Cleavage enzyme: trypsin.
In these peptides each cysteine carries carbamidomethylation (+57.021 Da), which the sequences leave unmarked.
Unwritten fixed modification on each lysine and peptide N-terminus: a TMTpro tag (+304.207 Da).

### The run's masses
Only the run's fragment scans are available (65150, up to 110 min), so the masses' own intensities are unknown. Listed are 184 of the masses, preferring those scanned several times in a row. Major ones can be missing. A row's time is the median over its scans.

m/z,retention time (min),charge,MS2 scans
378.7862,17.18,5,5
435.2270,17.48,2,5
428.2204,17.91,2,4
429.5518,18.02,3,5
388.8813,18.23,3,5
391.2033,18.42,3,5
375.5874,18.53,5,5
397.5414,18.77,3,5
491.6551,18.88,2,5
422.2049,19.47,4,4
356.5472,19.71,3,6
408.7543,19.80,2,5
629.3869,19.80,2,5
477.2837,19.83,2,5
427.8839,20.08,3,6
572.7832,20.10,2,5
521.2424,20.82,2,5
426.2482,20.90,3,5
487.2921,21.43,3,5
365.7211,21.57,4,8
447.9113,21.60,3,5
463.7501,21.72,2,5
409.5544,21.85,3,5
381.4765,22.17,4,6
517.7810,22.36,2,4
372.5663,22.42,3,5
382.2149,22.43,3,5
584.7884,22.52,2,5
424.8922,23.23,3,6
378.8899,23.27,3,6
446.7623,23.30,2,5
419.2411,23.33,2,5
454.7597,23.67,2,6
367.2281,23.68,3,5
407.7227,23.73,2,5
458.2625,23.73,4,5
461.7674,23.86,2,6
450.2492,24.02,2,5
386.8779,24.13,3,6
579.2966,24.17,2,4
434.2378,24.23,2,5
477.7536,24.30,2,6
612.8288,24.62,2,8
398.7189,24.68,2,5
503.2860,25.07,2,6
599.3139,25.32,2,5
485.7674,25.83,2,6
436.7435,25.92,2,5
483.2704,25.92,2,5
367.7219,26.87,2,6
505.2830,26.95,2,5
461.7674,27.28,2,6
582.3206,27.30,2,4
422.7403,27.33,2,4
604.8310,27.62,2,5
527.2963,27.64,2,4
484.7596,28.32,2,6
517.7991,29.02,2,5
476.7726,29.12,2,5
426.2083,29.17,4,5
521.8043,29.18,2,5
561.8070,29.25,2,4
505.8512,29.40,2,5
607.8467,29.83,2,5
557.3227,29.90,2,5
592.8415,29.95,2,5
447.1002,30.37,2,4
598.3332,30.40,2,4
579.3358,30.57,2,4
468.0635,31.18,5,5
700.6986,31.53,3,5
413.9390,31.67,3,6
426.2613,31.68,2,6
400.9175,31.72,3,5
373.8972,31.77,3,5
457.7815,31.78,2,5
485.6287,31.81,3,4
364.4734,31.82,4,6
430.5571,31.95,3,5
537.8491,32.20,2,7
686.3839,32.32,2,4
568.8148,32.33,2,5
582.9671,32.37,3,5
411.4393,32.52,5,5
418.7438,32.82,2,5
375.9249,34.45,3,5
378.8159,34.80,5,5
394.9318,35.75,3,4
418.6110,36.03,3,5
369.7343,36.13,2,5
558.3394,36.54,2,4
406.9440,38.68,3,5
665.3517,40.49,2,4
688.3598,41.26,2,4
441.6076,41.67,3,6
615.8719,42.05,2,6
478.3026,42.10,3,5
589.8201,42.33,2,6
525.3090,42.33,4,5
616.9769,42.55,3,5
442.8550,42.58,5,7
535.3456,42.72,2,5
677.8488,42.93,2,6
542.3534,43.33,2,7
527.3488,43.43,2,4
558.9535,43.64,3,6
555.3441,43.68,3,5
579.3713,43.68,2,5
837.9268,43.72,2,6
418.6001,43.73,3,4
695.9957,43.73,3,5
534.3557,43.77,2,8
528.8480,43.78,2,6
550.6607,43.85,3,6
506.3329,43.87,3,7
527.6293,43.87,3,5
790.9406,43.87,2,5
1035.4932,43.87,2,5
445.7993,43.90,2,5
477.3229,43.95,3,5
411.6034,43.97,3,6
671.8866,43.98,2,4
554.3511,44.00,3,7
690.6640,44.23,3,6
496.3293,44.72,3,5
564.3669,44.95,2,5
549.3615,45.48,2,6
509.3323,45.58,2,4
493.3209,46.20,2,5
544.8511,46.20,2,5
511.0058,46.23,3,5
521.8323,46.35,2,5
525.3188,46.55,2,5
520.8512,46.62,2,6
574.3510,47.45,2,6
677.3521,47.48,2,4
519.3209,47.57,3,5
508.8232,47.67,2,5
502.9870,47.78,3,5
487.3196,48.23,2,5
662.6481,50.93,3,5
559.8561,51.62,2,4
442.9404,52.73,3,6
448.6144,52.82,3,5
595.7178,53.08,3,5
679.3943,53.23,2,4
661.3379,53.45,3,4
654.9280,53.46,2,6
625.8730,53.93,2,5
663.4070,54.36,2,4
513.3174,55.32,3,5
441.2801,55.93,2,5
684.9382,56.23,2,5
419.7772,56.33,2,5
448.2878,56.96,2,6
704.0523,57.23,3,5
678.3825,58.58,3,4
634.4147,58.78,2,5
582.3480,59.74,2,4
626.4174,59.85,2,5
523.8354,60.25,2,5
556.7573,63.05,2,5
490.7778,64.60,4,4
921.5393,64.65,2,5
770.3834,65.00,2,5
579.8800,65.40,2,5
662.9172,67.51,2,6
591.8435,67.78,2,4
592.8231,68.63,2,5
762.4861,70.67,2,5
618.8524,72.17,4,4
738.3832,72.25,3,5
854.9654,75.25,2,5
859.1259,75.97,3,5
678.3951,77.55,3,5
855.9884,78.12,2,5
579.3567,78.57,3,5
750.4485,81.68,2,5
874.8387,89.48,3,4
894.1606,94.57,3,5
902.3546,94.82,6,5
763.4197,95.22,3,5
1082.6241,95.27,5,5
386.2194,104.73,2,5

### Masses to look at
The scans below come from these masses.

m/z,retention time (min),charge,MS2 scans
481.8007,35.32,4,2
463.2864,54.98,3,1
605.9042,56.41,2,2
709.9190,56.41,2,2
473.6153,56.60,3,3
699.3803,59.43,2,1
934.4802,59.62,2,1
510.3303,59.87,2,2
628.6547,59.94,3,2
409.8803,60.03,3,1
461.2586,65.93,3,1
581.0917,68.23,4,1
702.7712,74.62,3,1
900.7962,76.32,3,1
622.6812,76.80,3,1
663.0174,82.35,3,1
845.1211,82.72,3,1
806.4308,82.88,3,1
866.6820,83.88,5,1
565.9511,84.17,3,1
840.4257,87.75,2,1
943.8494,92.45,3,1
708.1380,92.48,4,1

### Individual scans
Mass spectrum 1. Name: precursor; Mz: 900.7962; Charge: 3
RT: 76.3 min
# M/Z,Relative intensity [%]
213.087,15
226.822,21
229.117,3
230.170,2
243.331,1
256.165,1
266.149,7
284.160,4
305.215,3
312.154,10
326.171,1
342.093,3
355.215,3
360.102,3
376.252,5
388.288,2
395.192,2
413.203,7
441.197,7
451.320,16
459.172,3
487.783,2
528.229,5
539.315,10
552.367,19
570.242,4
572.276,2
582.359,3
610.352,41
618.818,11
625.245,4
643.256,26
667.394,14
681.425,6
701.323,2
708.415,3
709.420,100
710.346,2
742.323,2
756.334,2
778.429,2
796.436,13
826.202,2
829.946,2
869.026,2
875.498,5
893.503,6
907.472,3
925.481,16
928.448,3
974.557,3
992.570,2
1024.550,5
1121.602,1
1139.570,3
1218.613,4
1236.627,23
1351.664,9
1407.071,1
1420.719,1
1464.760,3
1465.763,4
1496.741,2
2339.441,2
Proposed peptide: AYAVPSVEDDLPDVEEDTK, firm, 99%
Matched peaks: b(4) = 709.420, b(3) = 610.352, int PSVEDD = 643.256, b(9) = 1236.627, y(2) = 552.367, y(1) = 451.320, y(5) = 925.481, int PD = 213.087, y(3) = 667.394, y(4) = 796.436, y(8)(2+) = 618.818, b(2) = 539.315, int PDV = 312.154, b(10) = 1351.664, int DDLP = 441.197, int PSVE = 413.203, int VPS-H2O = 266.149, b(6) = 893.503, a(4) = 681.425, y(6) = 1024.550, b(1) = 376.252, int PSVED = 528.229, b(6)-H2O = 875.498, b(11)+i = 1465.763, int PDVEE = 570.242, int VPS = 284.160, cleaved tag = 305.215, a(3) = 582.359, b(11) = 1464.760, int VEDD = 459.172, int EDD = 360.102, y(7) = 1139.570, int VE = 229.117, int EDD-H2O = 342.093, y(5)-H2O = 907.472, b(7)-H2O = 974.557, y(4)-H2O = 778.429, b(7) = 992.570, b(8) = 1121.602, int DLP = 326.171

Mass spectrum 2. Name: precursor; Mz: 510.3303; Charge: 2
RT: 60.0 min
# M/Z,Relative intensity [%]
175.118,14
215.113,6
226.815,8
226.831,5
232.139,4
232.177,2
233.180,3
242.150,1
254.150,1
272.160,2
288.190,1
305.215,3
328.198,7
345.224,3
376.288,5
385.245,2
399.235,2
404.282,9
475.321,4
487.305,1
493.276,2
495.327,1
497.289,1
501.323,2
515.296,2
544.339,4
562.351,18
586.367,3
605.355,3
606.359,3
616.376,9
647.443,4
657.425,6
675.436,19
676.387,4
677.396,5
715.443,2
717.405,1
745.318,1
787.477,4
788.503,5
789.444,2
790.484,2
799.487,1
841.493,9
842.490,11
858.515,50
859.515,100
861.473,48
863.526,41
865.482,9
Proposed peptide: VASIIGR, firm, 98%
Matched peaks: b(4) = 675.436, b(3) = 562.351, y(1) = 175.118, y(6) = 616.376, b(1) = 404.282, y(3)-NH3 = 328.198, y(2)-NH3 = 215.113, b(4)-H2O = 657.425, a(1) = 376.288, a(4) = 647.443, b(2) = 475.321, y(2) = 232.139, b(3)-H2O = 544.339, y(3) = 345.224, cleaved tag = 305.215, prec-H2O(2+) = 501.323, int ASII = 385.245, int ASI = 272.160, int ASI-H2O = 254.150
Apparently also in the isolation window: MGLALGR, charge 2, m/z 511.31; its peaks: b(2) = 493.276, y(6) = 586.367, b(3) = 606.359, b(4) = 677.396, b(5) = 790.484

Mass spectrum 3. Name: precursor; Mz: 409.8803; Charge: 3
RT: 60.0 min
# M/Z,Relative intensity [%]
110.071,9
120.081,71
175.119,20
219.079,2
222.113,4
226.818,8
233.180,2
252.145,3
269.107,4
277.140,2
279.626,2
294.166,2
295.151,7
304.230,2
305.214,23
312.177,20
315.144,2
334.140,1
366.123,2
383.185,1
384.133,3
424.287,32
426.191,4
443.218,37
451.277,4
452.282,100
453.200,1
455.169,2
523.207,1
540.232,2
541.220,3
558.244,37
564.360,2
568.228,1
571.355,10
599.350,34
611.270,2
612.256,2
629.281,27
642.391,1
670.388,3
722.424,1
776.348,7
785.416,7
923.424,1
Proposed peptide: FFADMHR, firm, 99%
Matched peaks: b(1) = 452.282, imm F = 120.081, y(3) = 443.218, y(4) = 558.244, b(2) = 599.350, a(1) = 424.287, y(5) = 629.281, cleaved tag = 305.214, y(1) = 175.119, y(2) = 312.177, a(2) = 571.355, imm H = 110.071, y(2)-NH3 = 295.151, b(4) = 785.416, y(6) = 776.348, int MH = 269.107, y(3)-NH3 = 426.191, y(3)(2+) = 222.113, int DMH = 384.133, b(3) = 670.388, y(4)-NH3 = 541.220, y(4)(2+) = 279.626, y(2)-H2O = 294.166, y(5)-H2O = 611.270, y(5)-NH3 = 612.256, y(4)-H2O = 540.232, y(5)(2+) = 315.144, int ADMH = 455.169, a(3) = 642.391, int FAD = 334.140

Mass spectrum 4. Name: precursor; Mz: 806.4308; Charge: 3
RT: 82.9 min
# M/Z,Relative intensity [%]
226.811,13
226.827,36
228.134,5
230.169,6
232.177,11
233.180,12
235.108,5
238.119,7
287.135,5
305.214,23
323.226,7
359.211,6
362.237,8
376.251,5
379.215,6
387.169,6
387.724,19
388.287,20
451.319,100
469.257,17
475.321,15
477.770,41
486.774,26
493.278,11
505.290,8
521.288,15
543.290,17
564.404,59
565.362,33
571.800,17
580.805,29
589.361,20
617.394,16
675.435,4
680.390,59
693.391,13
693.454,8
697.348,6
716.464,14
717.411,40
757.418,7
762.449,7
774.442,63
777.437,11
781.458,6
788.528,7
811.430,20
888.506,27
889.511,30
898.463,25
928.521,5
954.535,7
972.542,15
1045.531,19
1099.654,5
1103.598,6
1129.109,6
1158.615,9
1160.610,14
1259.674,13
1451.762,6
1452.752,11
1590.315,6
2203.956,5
Proposed peptide: GINQGPTMGVIFSMN[Deamidated]NK, good, 95%
Matched peaks: y(1) = 451.319, b(5) = 774.442, y(3) = 680.390, y(2) = 565.362, y(5) = 898.463, cleaved tag = 305.214, y(4) = 811.430, b(3) = 589.361, y(6) = 1045.531, b(2) = 475.321, b(7) = 972.542, b(9) = 1160.610, b(10) = 1259.674, y(7) = 1158.615, b(1) = 362.237, b(7)-H2O = 954.535, b(5)-NH3 = 757.418, int GPTM = 387.169, int FS = 235.108, int IN = 228.134

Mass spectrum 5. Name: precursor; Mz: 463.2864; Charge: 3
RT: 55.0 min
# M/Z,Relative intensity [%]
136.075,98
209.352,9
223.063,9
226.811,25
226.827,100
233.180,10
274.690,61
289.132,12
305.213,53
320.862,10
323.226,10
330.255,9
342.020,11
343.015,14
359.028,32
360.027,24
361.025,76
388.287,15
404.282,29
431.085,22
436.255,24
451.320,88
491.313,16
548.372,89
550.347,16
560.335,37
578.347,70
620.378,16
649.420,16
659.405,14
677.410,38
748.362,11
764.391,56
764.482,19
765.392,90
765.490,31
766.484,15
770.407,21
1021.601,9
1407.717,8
Proposed peptide: VSSVYPK, firm, 99%
Matched peaks: imm Y = 136.075, y(2) = 548.372, y(1) = 451.320, b(3) = 578.347, y(2)(2+) = 274.690, cleaved tag = 305.213, b(4) = 677.410, b(3)-H2O = 560.335, b(1) = 404.282, a(3) = 550.347, b(2) = 491.313, a(4) = 649.420, b(4)-H2O = 659.405

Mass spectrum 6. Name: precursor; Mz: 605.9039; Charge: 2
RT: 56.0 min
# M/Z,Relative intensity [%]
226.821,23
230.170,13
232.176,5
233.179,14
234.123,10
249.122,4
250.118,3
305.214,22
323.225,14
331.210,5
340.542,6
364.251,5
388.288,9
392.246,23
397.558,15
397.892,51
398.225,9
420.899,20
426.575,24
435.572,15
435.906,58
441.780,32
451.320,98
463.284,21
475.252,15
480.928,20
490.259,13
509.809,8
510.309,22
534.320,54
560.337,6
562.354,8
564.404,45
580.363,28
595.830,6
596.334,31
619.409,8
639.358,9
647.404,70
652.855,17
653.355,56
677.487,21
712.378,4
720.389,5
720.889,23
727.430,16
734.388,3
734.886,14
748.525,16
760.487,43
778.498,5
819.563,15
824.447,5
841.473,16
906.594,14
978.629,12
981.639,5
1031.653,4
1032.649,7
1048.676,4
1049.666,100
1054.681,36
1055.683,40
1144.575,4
Proposed peptide: unassigned

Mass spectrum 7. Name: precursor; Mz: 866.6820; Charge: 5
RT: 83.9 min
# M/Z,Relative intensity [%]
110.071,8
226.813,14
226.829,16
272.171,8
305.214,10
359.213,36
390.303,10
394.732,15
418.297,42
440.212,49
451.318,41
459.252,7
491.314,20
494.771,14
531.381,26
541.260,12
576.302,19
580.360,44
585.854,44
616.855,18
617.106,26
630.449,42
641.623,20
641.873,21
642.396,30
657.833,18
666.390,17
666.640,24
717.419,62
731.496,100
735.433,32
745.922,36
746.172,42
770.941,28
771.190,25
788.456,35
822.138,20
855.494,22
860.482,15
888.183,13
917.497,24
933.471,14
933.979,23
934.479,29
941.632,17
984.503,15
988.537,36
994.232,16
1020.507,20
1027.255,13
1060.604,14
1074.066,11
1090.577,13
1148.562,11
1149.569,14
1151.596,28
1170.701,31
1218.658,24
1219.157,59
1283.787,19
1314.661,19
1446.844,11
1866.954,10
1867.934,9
Proposed peptide: ENDTINLVKDERIIVTPINDIYYAEAHEK with an M+1 precursor, fair, 80% or ENDTIN[Deamidated]LVKDERIIVTPINDIYYAEAHEK, speculative, 5%
Matched peaks (first sequence): y(3) = 717.419, int PIND = 440.212, y(2) = 580.360, y(1) = 451.318, y(6) = 988.537, y(3)(2+) = 359.213, y(4) = 788.456, y(13)(2+)+i = 934.479, y(7) = 1151.596, y(5) = 917.497, y(13)(2+) = 933.979, y(8) = 1314.661, y(7)(2+) = 576.302, y(8)(2+) = 657.833, y(14)(2+) = 984.503, y(4)(2+) = 394.732, y(6)(2+) = 494.771, y(16)(2+) = 1090.577, cleaved tag = 305.214, y(13) = 1866.954, imm H = 110.071, y(5)(2+) = 459.252

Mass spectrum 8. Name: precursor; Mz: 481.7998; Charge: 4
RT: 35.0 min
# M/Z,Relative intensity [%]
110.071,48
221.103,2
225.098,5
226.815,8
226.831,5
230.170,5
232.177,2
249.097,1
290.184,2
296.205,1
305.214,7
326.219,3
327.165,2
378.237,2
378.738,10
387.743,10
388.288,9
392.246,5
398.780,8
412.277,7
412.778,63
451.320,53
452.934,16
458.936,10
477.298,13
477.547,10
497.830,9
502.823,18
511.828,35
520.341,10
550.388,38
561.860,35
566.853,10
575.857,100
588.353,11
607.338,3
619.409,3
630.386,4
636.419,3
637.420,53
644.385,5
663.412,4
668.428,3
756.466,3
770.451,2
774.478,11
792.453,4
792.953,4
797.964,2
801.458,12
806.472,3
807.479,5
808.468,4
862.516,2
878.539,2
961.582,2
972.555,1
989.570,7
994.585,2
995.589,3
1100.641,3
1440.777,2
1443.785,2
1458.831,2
Proposed peptide: SKPTQHSVK, firm, 99%
Matched peaks: b(5)(2+) = 575.857, b(2)(2+) = 412.778, y(3) = 637.420, y(1) = 451.320, imm H = 110.071, y(2) = 550.388, b(4)(2+) = 511.828, b(4)-H2O(2+) = 502.823, prec-H2O(4+) = 477.298, y(4) = 774.478, prec-NH3(4+) = 477.547, b(5)-H2O(2+) = 566.853, y(4)(2+) = 387.743, b(7)(3+) = 458.936, y(4)-H2O(2+) = 378.738, cleaved tag = 305.214, b(6)(2+) = 644.385, b(1) = 392.246, int HS = 225.098, y(4)-H2O = 756.466, y(3)-H2O = 619.409, y(7) = 1100.641, int PTQ = 327.165

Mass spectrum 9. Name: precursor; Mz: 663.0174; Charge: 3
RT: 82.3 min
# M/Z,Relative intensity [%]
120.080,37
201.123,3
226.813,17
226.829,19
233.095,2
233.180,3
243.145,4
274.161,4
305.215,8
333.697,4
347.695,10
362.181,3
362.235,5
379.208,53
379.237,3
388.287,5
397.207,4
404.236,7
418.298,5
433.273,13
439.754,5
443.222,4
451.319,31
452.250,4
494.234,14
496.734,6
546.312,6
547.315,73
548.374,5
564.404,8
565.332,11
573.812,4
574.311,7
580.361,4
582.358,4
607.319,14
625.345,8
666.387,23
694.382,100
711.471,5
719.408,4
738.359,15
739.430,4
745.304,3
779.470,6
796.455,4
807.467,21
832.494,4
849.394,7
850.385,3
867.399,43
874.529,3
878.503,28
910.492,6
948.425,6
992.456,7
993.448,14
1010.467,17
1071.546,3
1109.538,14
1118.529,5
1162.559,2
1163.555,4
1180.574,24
Proposed peptide: unknown

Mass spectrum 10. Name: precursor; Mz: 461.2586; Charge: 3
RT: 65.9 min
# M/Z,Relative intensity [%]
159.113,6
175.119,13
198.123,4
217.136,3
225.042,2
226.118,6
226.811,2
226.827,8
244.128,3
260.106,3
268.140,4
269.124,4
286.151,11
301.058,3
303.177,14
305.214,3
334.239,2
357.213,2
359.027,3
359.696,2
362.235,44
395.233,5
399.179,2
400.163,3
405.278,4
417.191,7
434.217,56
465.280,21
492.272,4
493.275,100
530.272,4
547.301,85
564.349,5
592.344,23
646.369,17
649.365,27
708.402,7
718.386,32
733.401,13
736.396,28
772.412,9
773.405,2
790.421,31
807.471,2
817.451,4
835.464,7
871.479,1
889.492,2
Proposed peptide: GMVGSVLMQR, firm, 99%
Matched peaks: b(2) = 493.275, y(4) = 547.301, y(3) = 434.217, b(1) = 362.235, b(5)-H2O = 718.386, y(7) = 790.421, b(5) = 736.396, b(4) = 649.365, b(3) = 592.344, a(2) = 465.280, y(5) = 646.369, y(2) = 303.177, y(6) = 733.401, y(1) = 175.119, y(2)-NH3 = 286.151, y(7)-H2O = 772.412, a(5) = 708.402, y(3)-NH3 = 417.191, b(6) = 835.464, int VGS-H2O = 226.118, a(3) = 564.349, y(4)-NH3 = 530.272, b(6)-H2O = 817.451, int MQ = 260.106, int VGS = 244.128, cleaved tag = 305.214, int GSVL = 357.213, a(6) = 807.471, y(8) = 889.492, a(1) = 334.239, y(8)-H2O = 871.479

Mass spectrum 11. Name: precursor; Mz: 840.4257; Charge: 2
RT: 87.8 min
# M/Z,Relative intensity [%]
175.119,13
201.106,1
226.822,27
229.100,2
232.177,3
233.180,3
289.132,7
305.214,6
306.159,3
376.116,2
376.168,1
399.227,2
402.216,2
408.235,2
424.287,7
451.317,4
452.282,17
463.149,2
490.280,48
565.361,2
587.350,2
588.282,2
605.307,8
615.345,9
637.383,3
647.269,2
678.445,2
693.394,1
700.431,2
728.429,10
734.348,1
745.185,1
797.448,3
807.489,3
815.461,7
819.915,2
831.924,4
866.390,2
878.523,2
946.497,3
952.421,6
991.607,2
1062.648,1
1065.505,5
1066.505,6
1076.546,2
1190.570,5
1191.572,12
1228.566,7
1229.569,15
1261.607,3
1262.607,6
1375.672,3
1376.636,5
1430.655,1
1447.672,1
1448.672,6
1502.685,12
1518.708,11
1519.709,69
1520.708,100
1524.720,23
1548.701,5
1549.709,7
Proposed peptide: FYLSMEDALMR, firm, 99%
Matched peaks: y(4) = 490.280, b(1) = 452.282, y(1) = 175.119, b(3) = 728.429, b(2) = 615.345, y(5) = 605.307, b(4) = 815.461, a(1) = 424.287, y(10) = 1228.566, y(2)-NH3 = 289.132, cleaved tag = 305.214, y(8) = 952.421, y(9)+i = 1066.505, b(7) = 1190.570, y(9) = 1065.505, b(8) = 1261.607, b(5) = 946.497, b(4)-H2O = 797.448, y(2) = 306.159, y(3)-NH3 = 402.216, int SMED = 463.149, a(2) = 587.350, int MED = 376.116, a(3) = 700.431, y(5)-NH3 = 588.282, y(6) = 734.348

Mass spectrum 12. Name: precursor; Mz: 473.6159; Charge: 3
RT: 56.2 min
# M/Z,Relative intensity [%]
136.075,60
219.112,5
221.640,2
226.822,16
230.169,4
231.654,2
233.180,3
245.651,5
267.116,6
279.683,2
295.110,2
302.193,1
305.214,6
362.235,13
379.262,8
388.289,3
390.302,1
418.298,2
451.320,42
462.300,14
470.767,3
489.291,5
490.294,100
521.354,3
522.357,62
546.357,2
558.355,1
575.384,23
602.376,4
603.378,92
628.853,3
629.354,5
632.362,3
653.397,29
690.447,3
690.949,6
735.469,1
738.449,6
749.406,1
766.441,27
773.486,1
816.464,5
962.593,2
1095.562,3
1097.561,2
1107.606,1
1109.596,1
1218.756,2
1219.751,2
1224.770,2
Proposed peptide: GQIYMAK, firm, 99%
Matched peaks: b(2) = 490.294, b(3) = 603.378, y(2) = 522.357, imm Y = 136.075, y(1) = 451.320, y(3) = 653.397, b(4) = 766.441, a(3) = 575.384, a(2) = 462.300, b(1) = 362.235, cleaved tag = 305.214, int YM-CO = 267.116, a(4) = 738.449, y(4) = 816.464, int YM = 295.110

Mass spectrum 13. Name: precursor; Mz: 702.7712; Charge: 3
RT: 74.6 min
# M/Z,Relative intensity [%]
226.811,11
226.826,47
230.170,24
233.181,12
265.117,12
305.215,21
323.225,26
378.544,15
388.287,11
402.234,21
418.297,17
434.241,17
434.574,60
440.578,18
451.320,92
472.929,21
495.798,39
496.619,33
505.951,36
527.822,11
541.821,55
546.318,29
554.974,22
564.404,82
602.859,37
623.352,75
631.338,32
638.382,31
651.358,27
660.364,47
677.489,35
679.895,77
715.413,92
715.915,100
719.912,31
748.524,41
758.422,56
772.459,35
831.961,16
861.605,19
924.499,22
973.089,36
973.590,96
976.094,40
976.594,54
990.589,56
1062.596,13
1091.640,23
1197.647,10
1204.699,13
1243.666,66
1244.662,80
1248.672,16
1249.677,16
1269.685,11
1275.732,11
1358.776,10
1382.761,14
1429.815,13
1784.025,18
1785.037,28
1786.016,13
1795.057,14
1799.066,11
Proposed peptide: KSEEYLAILK, firm, 99%
Matched peaks: b(7)(2+)+i = 715.915, b(7)(2+) = 715.413, y(1) = 451.320, y(2) = 564.404, b(6)(2+) = 679.895, b(5)(2+) = 623.352, b(4)(2+) = 541.821, y(4) = 748.524, y(3) = 677.489, cleaved tag = 305.215, y(5) = 861.605, b(7) = 1429.815, b(6) = 1358.776

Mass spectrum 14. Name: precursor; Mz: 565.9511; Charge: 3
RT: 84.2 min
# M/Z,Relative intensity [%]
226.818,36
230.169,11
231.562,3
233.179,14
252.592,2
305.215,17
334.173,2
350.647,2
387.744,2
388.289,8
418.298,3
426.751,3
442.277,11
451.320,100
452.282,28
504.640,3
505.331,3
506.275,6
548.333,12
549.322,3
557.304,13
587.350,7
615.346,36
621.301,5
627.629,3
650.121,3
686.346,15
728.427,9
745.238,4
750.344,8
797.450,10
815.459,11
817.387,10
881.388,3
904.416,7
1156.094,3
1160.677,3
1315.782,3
Compared with scan 11, this peptide measures about 15.99 Da heavier. Shared peaks include that scan's b(1), b(2), b(3) and b(4). Moved by the same mass: that scan's y(4) to 506.275, y(5) to 621.301, y(6) to 750.344.
Proposed peptide: FYLSMEDALM[Oxidation]R, firm, 99%
Matched peaks: b(2) = 615.346, b(1) = 452.282, cleaved tag = 305.215, y(6)-CH4SO = 686.346, y(5)-CH4SO = 557.304, y(4)-CH4SO = 442.277, b(4) = 815.459, y(7)-CH4SO = 817.387, b(4)-H2O = 797.450, b(3) = 728.427, y(6) = 750.344, a(2) = 587.350, y(8)-CH4SO = 904.416, y(4) = 506.275, y(5) = 621.301, y(7) = 881.388

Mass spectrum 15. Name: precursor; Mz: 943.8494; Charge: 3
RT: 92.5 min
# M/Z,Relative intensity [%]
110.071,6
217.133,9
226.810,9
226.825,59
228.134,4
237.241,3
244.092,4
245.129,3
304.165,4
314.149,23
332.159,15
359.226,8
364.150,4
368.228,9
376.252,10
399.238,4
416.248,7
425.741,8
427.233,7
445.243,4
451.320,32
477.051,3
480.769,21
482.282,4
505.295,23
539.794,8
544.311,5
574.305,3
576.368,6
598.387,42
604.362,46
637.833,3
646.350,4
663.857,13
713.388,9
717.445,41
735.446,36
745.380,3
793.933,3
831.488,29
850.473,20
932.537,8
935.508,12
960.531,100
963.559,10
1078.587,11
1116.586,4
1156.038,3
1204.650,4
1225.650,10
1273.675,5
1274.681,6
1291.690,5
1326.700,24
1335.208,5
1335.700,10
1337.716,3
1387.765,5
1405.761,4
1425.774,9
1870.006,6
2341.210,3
Proposed peptide: AEVLNEPFSLVTFDIDHFK, firm, 99%
Matched peaks: b(6) = 960.531, b(3) = 604.362, y(2) = 598.387, b(4) = 717.445, y(3) = 735.446, y(1) = 451.320, b(5) = 831.488, y(8) = 1326.700, int PFS-H2O = 314.149, b(2) = 505.295, y(4) = 850.473, int PFS = 332.159, y(8)(2+) = 663.857, y(13)(2+) = 935.508, y(6) = 1078.587, y(5) = 963.559, y(7) = 1225.650, b(1) = 376.252, y(9) = 1425.774, y(9)(2+) = 713.388, y(3)(2+) = 368.228, int PF-CO = 217.133, a(6) = 932.537, y(6)(2+) = 539.794, y(4)(2+) = 425.741, a(3) = 576.368, b(9)-H2O+i = 1274.681, y(13) = 1870.006, imm H = 110.071, b(9)-H2O = 1273.675, b(9) = 1291.690, int PFSLV = 544.311, int NE = 244.092, b(17)(2+) = 1116.586, int PFSL = 445.243, b(8) = 1204.650, int TFD = 364.150, y(5)(2+) = 482.282, int LN = 228.134, int PF = 245.129

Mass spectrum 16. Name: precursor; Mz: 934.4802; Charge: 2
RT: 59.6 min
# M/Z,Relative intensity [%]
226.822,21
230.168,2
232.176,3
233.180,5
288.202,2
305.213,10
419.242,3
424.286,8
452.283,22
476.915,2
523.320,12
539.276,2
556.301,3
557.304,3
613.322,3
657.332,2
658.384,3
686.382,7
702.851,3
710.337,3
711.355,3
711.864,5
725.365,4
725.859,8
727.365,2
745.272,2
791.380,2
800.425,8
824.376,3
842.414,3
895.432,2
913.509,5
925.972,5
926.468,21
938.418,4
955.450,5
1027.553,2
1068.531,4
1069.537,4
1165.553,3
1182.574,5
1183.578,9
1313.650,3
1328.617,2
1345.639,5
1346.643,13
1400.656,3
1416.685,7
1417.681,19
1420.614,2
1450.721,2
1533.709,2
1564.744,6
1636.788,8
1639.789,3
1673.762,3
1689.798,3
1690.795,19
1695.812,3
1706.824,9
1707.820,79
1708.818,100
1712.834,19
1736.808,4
Proposed peptide: FAYNINNNGHMLR, firm, 99%
Matched peaks: b(1) = 452.283, b(2) = 523.320, cleaved tag = 305.213, b(4) = 800.425, a(1) = 424.286, b(3) = 686.382, y(12) = 1416.685, y(11) = 1345.639, prec-NH3(2+) = 925.972, y(8) = 955.450, y(10) = 1182.574, b(5) = 913.509, y(9)+i = 1069.537, y(9) = 1068.531, b(10)(2+) = 725.365, y(8)-NH3 = 938.418, y(10)-NH3 = 1165.553, y(5) = 613.322, a(3) = 658.384, y(7)-NH3 = 824.376, y(3) = 419.242, y(6)-NH3 = 710.337, y(4) = 556.301, y(6) = 727.365, y(11)-NH3 = 1328.617, y(4)-NH3 = 539.276, b(6) = 1027.553, y(2) = 288.202

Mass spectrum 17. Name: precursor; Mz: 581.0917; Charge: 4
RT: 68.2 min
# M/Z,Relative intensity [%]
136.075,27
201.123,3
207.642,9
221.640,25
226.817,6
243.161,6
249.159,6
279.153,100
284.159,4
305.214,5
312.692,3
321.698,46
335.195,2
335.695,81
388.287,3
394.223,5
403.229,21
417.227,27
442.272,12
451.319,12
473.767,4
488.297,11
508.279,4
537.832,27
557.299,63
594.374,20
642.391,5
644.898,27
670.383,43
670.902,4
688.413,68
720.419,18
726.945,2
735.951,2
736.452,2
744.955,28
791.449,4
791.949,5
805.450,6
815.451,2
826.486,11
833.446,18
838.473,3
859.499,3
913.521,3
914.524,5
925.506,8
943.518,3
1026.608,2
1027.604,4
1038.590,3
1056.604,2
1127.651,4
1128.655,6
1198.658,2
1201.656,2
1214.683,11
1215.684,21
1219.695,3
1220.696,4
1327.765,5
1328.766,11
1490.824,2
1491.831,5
Proposed peptide: HDLYLSTLVVRPGDK, firm, 99%
Matched peaks: b(2)(2+) = 279.153, b(3)(2+) = 335.695, y(10)(2+) = 688.413, b(2) = 557.299, b(3) = 670.383, y(11)(2+) = 744.955, y(7)(2+) = 537.832, imm Y = 136.075, y(9)(2+) = 644.898, b(4)(2+) = 417.227, b(1)(2+) = 221.640, y(8)(2+) = 594.374, b(4) = 833.446, y(4) = 720.419, b(1) = 442.272, y(1) = 451.319, y(6)(2+) = 488.297, y(12)(2+) = 826.486, a(4) = 805.450, cleaved tag = 305.214, a(3) = 642.391, b(5)(2+) = 473.767, b(6)-H2O(2+) = 508.279, int LS = 201.123, y(5)-NH3 = 859.499, y(11)-H2O(2+)+i = 736.452, y(11)-H2O(2+) = 735.951

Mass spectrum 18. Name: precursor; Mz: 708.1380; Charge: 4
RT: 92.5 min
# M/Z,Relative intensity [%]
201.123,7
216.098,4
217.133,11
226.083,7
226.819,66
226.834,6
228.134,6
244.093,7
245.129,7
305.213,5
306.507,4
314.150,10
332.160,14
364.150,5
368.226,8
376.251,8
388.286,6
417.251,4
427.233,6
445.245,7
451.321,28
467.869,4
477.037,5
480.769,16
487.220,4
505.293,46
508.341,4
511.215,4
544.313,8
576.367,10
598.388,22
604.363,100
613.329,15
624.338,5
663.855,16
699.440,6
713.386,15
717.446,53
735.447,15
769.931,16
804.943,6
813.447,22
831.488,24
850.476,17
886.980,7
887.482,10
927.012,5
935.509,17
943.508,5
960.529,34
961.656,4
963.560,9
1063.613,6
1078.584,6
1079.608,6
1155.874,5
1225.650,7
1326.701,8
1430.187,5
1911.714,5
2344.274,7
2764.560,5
The same neutral mass as scan 15, in a different charge state and at about the same time. Shared peaks include scan 15's y(4), y(5), y(6), y(7), y(8), y(8)(2+), y(9)(2+) and y(13)(2+).
Proposed peptide: AEVLNEPFSLVTFDIDHFK, firm, 99%
Matched peaks: b(3) = 604.363, b(4) = 717.446, b(2) = 505.293, b(6) = 960.529, y(1) = 451.321, b(5) = 831.488, y(11)(2+) = 813.447, y(2) = 598.388, y(13)(2+) = 935.509, y(4) = 850.476, y(8)(2+) = 663.855, y(10)(2+) = 769.931, y(9)(2+) = 713.386, y(3) = 735.447, y(7)(2+) = 613.329, int PFS = 332.160, int PF-CO = 217.133, a(3) = 576.367, y(12)(2+)+i = 887.482, int PFS-H2O = 314.150, y(5) = 963.560, int PFSLV = 544.313, b(1) = 376.251, y(8) = 1326.701, y(3)(2+) = 368.226, int NE = 244.093, int PF = 245.129, y(7) = 1225.650, y(12)(2+) = 886.980, int NE-H2O = 226.083, int SL = 201.123, int PFSL = 445.245, int LN = 228.134, b(4)-H2O = 699.440, y(6) = 1078.584, b(6)-NH3 = 943.508, cleaved tag = 305.213, int TFD = 364.150, int NE-CO = 216.098

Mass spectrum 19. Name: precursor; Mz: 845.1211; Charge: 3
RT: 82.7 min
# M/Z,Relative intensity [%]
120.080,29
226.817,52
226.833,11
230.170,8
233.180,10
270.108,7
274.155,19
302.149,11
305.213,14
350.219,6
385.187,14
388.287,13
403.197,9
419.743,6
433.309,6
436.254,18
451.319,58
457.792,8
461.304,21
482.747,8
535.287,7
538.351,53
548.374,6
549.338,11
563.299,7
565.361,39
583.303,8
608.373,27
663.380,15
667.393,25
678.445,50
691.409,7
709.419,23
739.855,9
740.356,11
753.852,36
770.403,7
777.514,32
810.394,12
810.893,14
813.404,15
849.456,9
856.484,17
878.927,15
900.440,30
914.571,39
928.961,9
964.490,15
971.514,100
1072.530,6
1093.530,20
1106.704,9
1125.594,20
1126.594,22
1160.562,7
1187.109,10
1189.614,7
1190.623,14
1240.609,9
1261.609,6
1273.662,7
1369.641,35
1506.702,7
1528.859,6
Proposed peptide: MINWDEFEHIHVINK, firm, 99%
Matched peaks: y(1) = 451.319, y(3) = 678.445, y(5) = 914.571, y(2) = 565.361, b(9)(2+) = 753.852, b(8) = 1369.641, y(4) = 777.514, imm F = 120.080, b(6) = 1093.530, b(1) = 436.254, b(5) = 964.490, b(11)(2+) = 878.927, b(3) = 663.380, cleaved tag = 305.213, b(10)(2+)+i = 810.893, b(10)(2+) = 810.394, b(2) = 549.338, b(4) = 849.456, b(7) = 1240.609, y(5)(2+) = 457.792, b(9) = 1506.702, y(1)-H2O = 433.309, int IHV = 350.219

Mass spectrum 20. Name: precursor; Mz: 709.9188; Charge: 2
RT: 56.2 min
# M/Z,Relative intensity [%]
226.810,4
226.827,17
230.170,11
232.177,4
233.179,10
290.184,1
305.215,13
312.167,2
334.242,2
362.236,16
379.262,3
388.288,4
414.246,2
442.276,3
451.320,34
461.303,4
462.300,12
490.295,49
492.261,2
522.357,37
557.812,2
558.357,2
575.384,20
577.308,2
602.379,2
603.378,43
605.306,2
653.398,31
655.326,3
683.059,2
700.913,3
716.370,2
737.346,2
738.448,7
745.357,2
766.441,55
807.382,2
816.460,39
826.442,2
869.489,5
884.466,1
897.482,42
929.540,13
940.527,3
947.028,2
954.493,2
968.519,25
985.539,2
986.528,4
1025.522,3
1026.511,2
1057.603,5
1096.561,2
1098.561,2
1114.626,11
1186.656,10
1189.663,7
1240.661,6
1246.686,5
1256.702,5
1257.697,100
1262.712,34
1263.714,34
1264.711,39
The same neutral mass as scan 12, in a different charge state and at about the same time. Shared peaks include that scan's b(1), b(2), b(3), b(4), y(1), y(2), y(3) and y(4).
Proposed peptide: GQIYMAK, firm, 99%
Matched peaks: b(4) = 766.441, b(2) = 490.295, b(3) = 603.378, b(5) = 897.482, y(4) = 816.460, y(2) = 522.357, y(1) = 451.320, y(3) = 653.398, b(6) = 968.519, a(3) = 575.384, b(1) = 362.236, y(5) = 929.540, cleaved tag = 305.215, a(2) = 462.300, a(4) = 738.448, y(6) = 1057.603, a(5) = 869.489, a(6) = 940.527, prec-H2O(2+) = 700.913, a(1) = 334.242

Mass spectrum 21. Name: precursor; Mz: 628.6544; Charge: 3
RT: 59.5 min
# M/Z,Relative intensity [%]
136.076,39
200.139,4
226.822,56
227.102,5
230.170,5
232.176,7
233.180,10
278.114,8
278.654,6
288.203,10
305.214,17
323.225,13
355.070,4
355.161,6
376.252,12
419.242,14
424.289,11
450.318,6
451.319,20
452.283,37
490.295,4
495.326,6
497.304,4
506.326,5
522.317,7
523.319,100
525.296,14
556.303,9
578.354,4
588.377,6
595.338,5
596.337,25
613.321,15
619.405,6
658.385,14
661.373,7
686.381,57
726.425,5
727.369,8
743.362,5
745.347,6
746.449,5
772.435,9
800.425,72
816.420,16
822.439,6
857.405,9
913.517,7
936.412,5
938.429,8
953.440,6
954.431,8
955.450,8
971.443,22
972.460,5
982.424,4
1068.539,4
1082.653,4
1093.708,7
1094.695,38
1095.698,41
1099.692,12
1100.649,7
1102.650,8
Against scan 16, this peptide measures about 16.00 Da heavier. Shared peaks include that scan's b(1), b(2), b(3), b(4), b(5) and y(2). Shifted by that mass: that scan's y(6) to 743.362, y(8) to 971.443.
Proposed peptide: FAYNINNNGHM[Oxidation]LR, firm, 99%
Matched peaks: b(2) = 523.319, b(4) = 800.425, b(3) = 686.381, imm Y = 136.076, b(1) = 452.283, y(8) = 971.443, cleaved tag = 305.214, a(3) = 658.385, a(1) = 424.289, y(2) = 288.203, y(7) = 857.405, a(4) = 772.435, int YN = 278.114, b(5) = 913.517, a(2) = 495.326, y(6) = 743.362

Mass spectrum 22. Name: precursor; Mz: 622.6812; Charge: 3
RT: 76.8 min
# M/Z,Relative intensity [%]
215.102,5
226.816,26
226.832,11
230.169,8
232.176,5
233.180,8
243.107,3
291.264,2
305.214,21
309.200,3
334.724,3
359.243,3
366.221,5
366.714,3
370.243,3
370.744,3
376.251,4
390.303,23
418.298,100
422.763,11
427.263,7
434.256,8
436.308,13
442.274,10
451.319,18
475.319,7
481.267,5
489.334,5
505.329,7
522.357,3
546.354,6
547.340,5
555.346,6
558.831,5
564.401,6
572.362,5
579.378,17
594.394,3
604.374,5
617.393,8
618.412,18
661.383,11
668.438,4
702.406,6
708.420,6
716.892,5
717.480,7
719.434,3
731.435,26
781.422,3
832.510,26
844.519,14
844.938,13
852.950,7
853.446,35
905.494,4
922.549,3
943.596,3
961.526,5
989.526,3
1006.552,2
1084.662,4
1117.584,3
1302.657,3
Proposed peptide: ELNAQTWFAGLRR, good, 90%
Matched peaks: cleaved tag = 305.214, b(3) = 661.383, b(1) = 434.256, y(6)-NH3 = 702.406, y(12)(2+) = 716.892, b(2) = 547.340, y(5) = 572.362, b(6) = 961.526, y(11)-NH3 = 1302.657, y(8)-NH3 = 989.526, y(9)-NH3 = 1117.584, y(6) = 719.434, y(8) = 1006.552

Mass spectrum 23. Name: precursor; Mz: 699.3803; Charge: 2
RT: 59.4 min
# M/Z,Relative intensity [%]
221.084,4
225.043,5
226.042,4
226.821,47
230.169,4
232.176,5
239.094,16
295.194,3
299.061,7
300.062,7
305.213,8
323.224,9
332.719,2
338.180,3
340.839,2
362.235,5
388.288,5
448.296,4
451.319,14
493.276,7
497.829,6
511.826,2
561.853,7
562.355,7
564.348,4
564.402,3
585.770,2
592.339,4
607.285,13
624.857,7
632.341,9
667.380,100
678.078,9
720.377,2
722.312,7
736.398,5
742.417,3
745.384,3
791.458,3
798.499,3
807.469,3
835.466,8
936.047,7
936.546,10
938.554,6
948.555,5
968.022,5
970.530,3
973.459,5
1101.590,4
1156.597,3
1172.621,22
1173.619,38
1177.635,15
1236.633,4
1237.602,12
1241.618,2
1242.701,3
Compared with scan 10, the neutral mass is about 15.99 Da heavier. Shared peaks include that scan's b(1), b(2), b(3), b(5) and b(6).
Proposed peptide: GMVGSVLM[Oxidation]QR, good, 90%
Matched peaks: prec-CH4SO(2+) = 667.380, b(6) = 835.466, cleaved tag = 305.213, b(2) = 493.276, b(5) = 736.398, b(1) = 362.235, b(7) = 948.555, a(3) = 564.348, b(3) = 592.339, y(7)-CH4SO = 742.417, a(6) = 807.469

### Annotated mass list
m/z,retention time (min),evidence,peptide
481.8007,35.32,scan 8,SKPTQHSVK
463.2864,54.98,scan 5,VSSVYPK
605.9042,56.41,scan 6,no label
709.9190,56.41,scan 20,GQIYMAK
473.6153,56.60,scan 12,GQIYMAK
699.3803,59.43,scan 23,GMVGSVLM[Oxidation]QR
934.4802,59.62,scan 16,FAYNINNNGHMLR
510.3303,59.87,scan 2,VASIIGR
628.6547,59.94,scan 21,FAYNINNNGHM[Oxidation]LR
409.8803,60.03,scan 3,FFADMHR
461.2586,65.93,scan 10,GMVGSVLMQR
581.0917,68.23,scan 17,HDLYLSTLVVRPGDK
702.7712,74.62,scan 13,KSEEYLAILK
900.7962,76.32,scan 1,AYAVPSVEDDLPDVEEDTK
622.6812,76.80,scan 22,ELNAQTWFAGLRR
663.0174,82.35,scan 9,no label
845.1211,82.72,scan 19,MINWDEFEHIHVINK
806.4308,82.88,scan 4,GINQGPTMGVIFSMN[Deamidated]NK
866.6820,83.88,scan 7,ENDTINLVKDERIIVTPINDIYYAEAHEK with an M+1 precursor (uncertain)
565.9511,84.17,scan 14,FYLSMEDALM[Oxidation]R
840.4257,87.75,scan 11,FYLSMEDALMR
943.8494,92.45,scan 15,AEVLNEPFSLVTFDIDHFK
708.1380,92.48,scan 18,AEVLNEPFSLVTFDIDHFK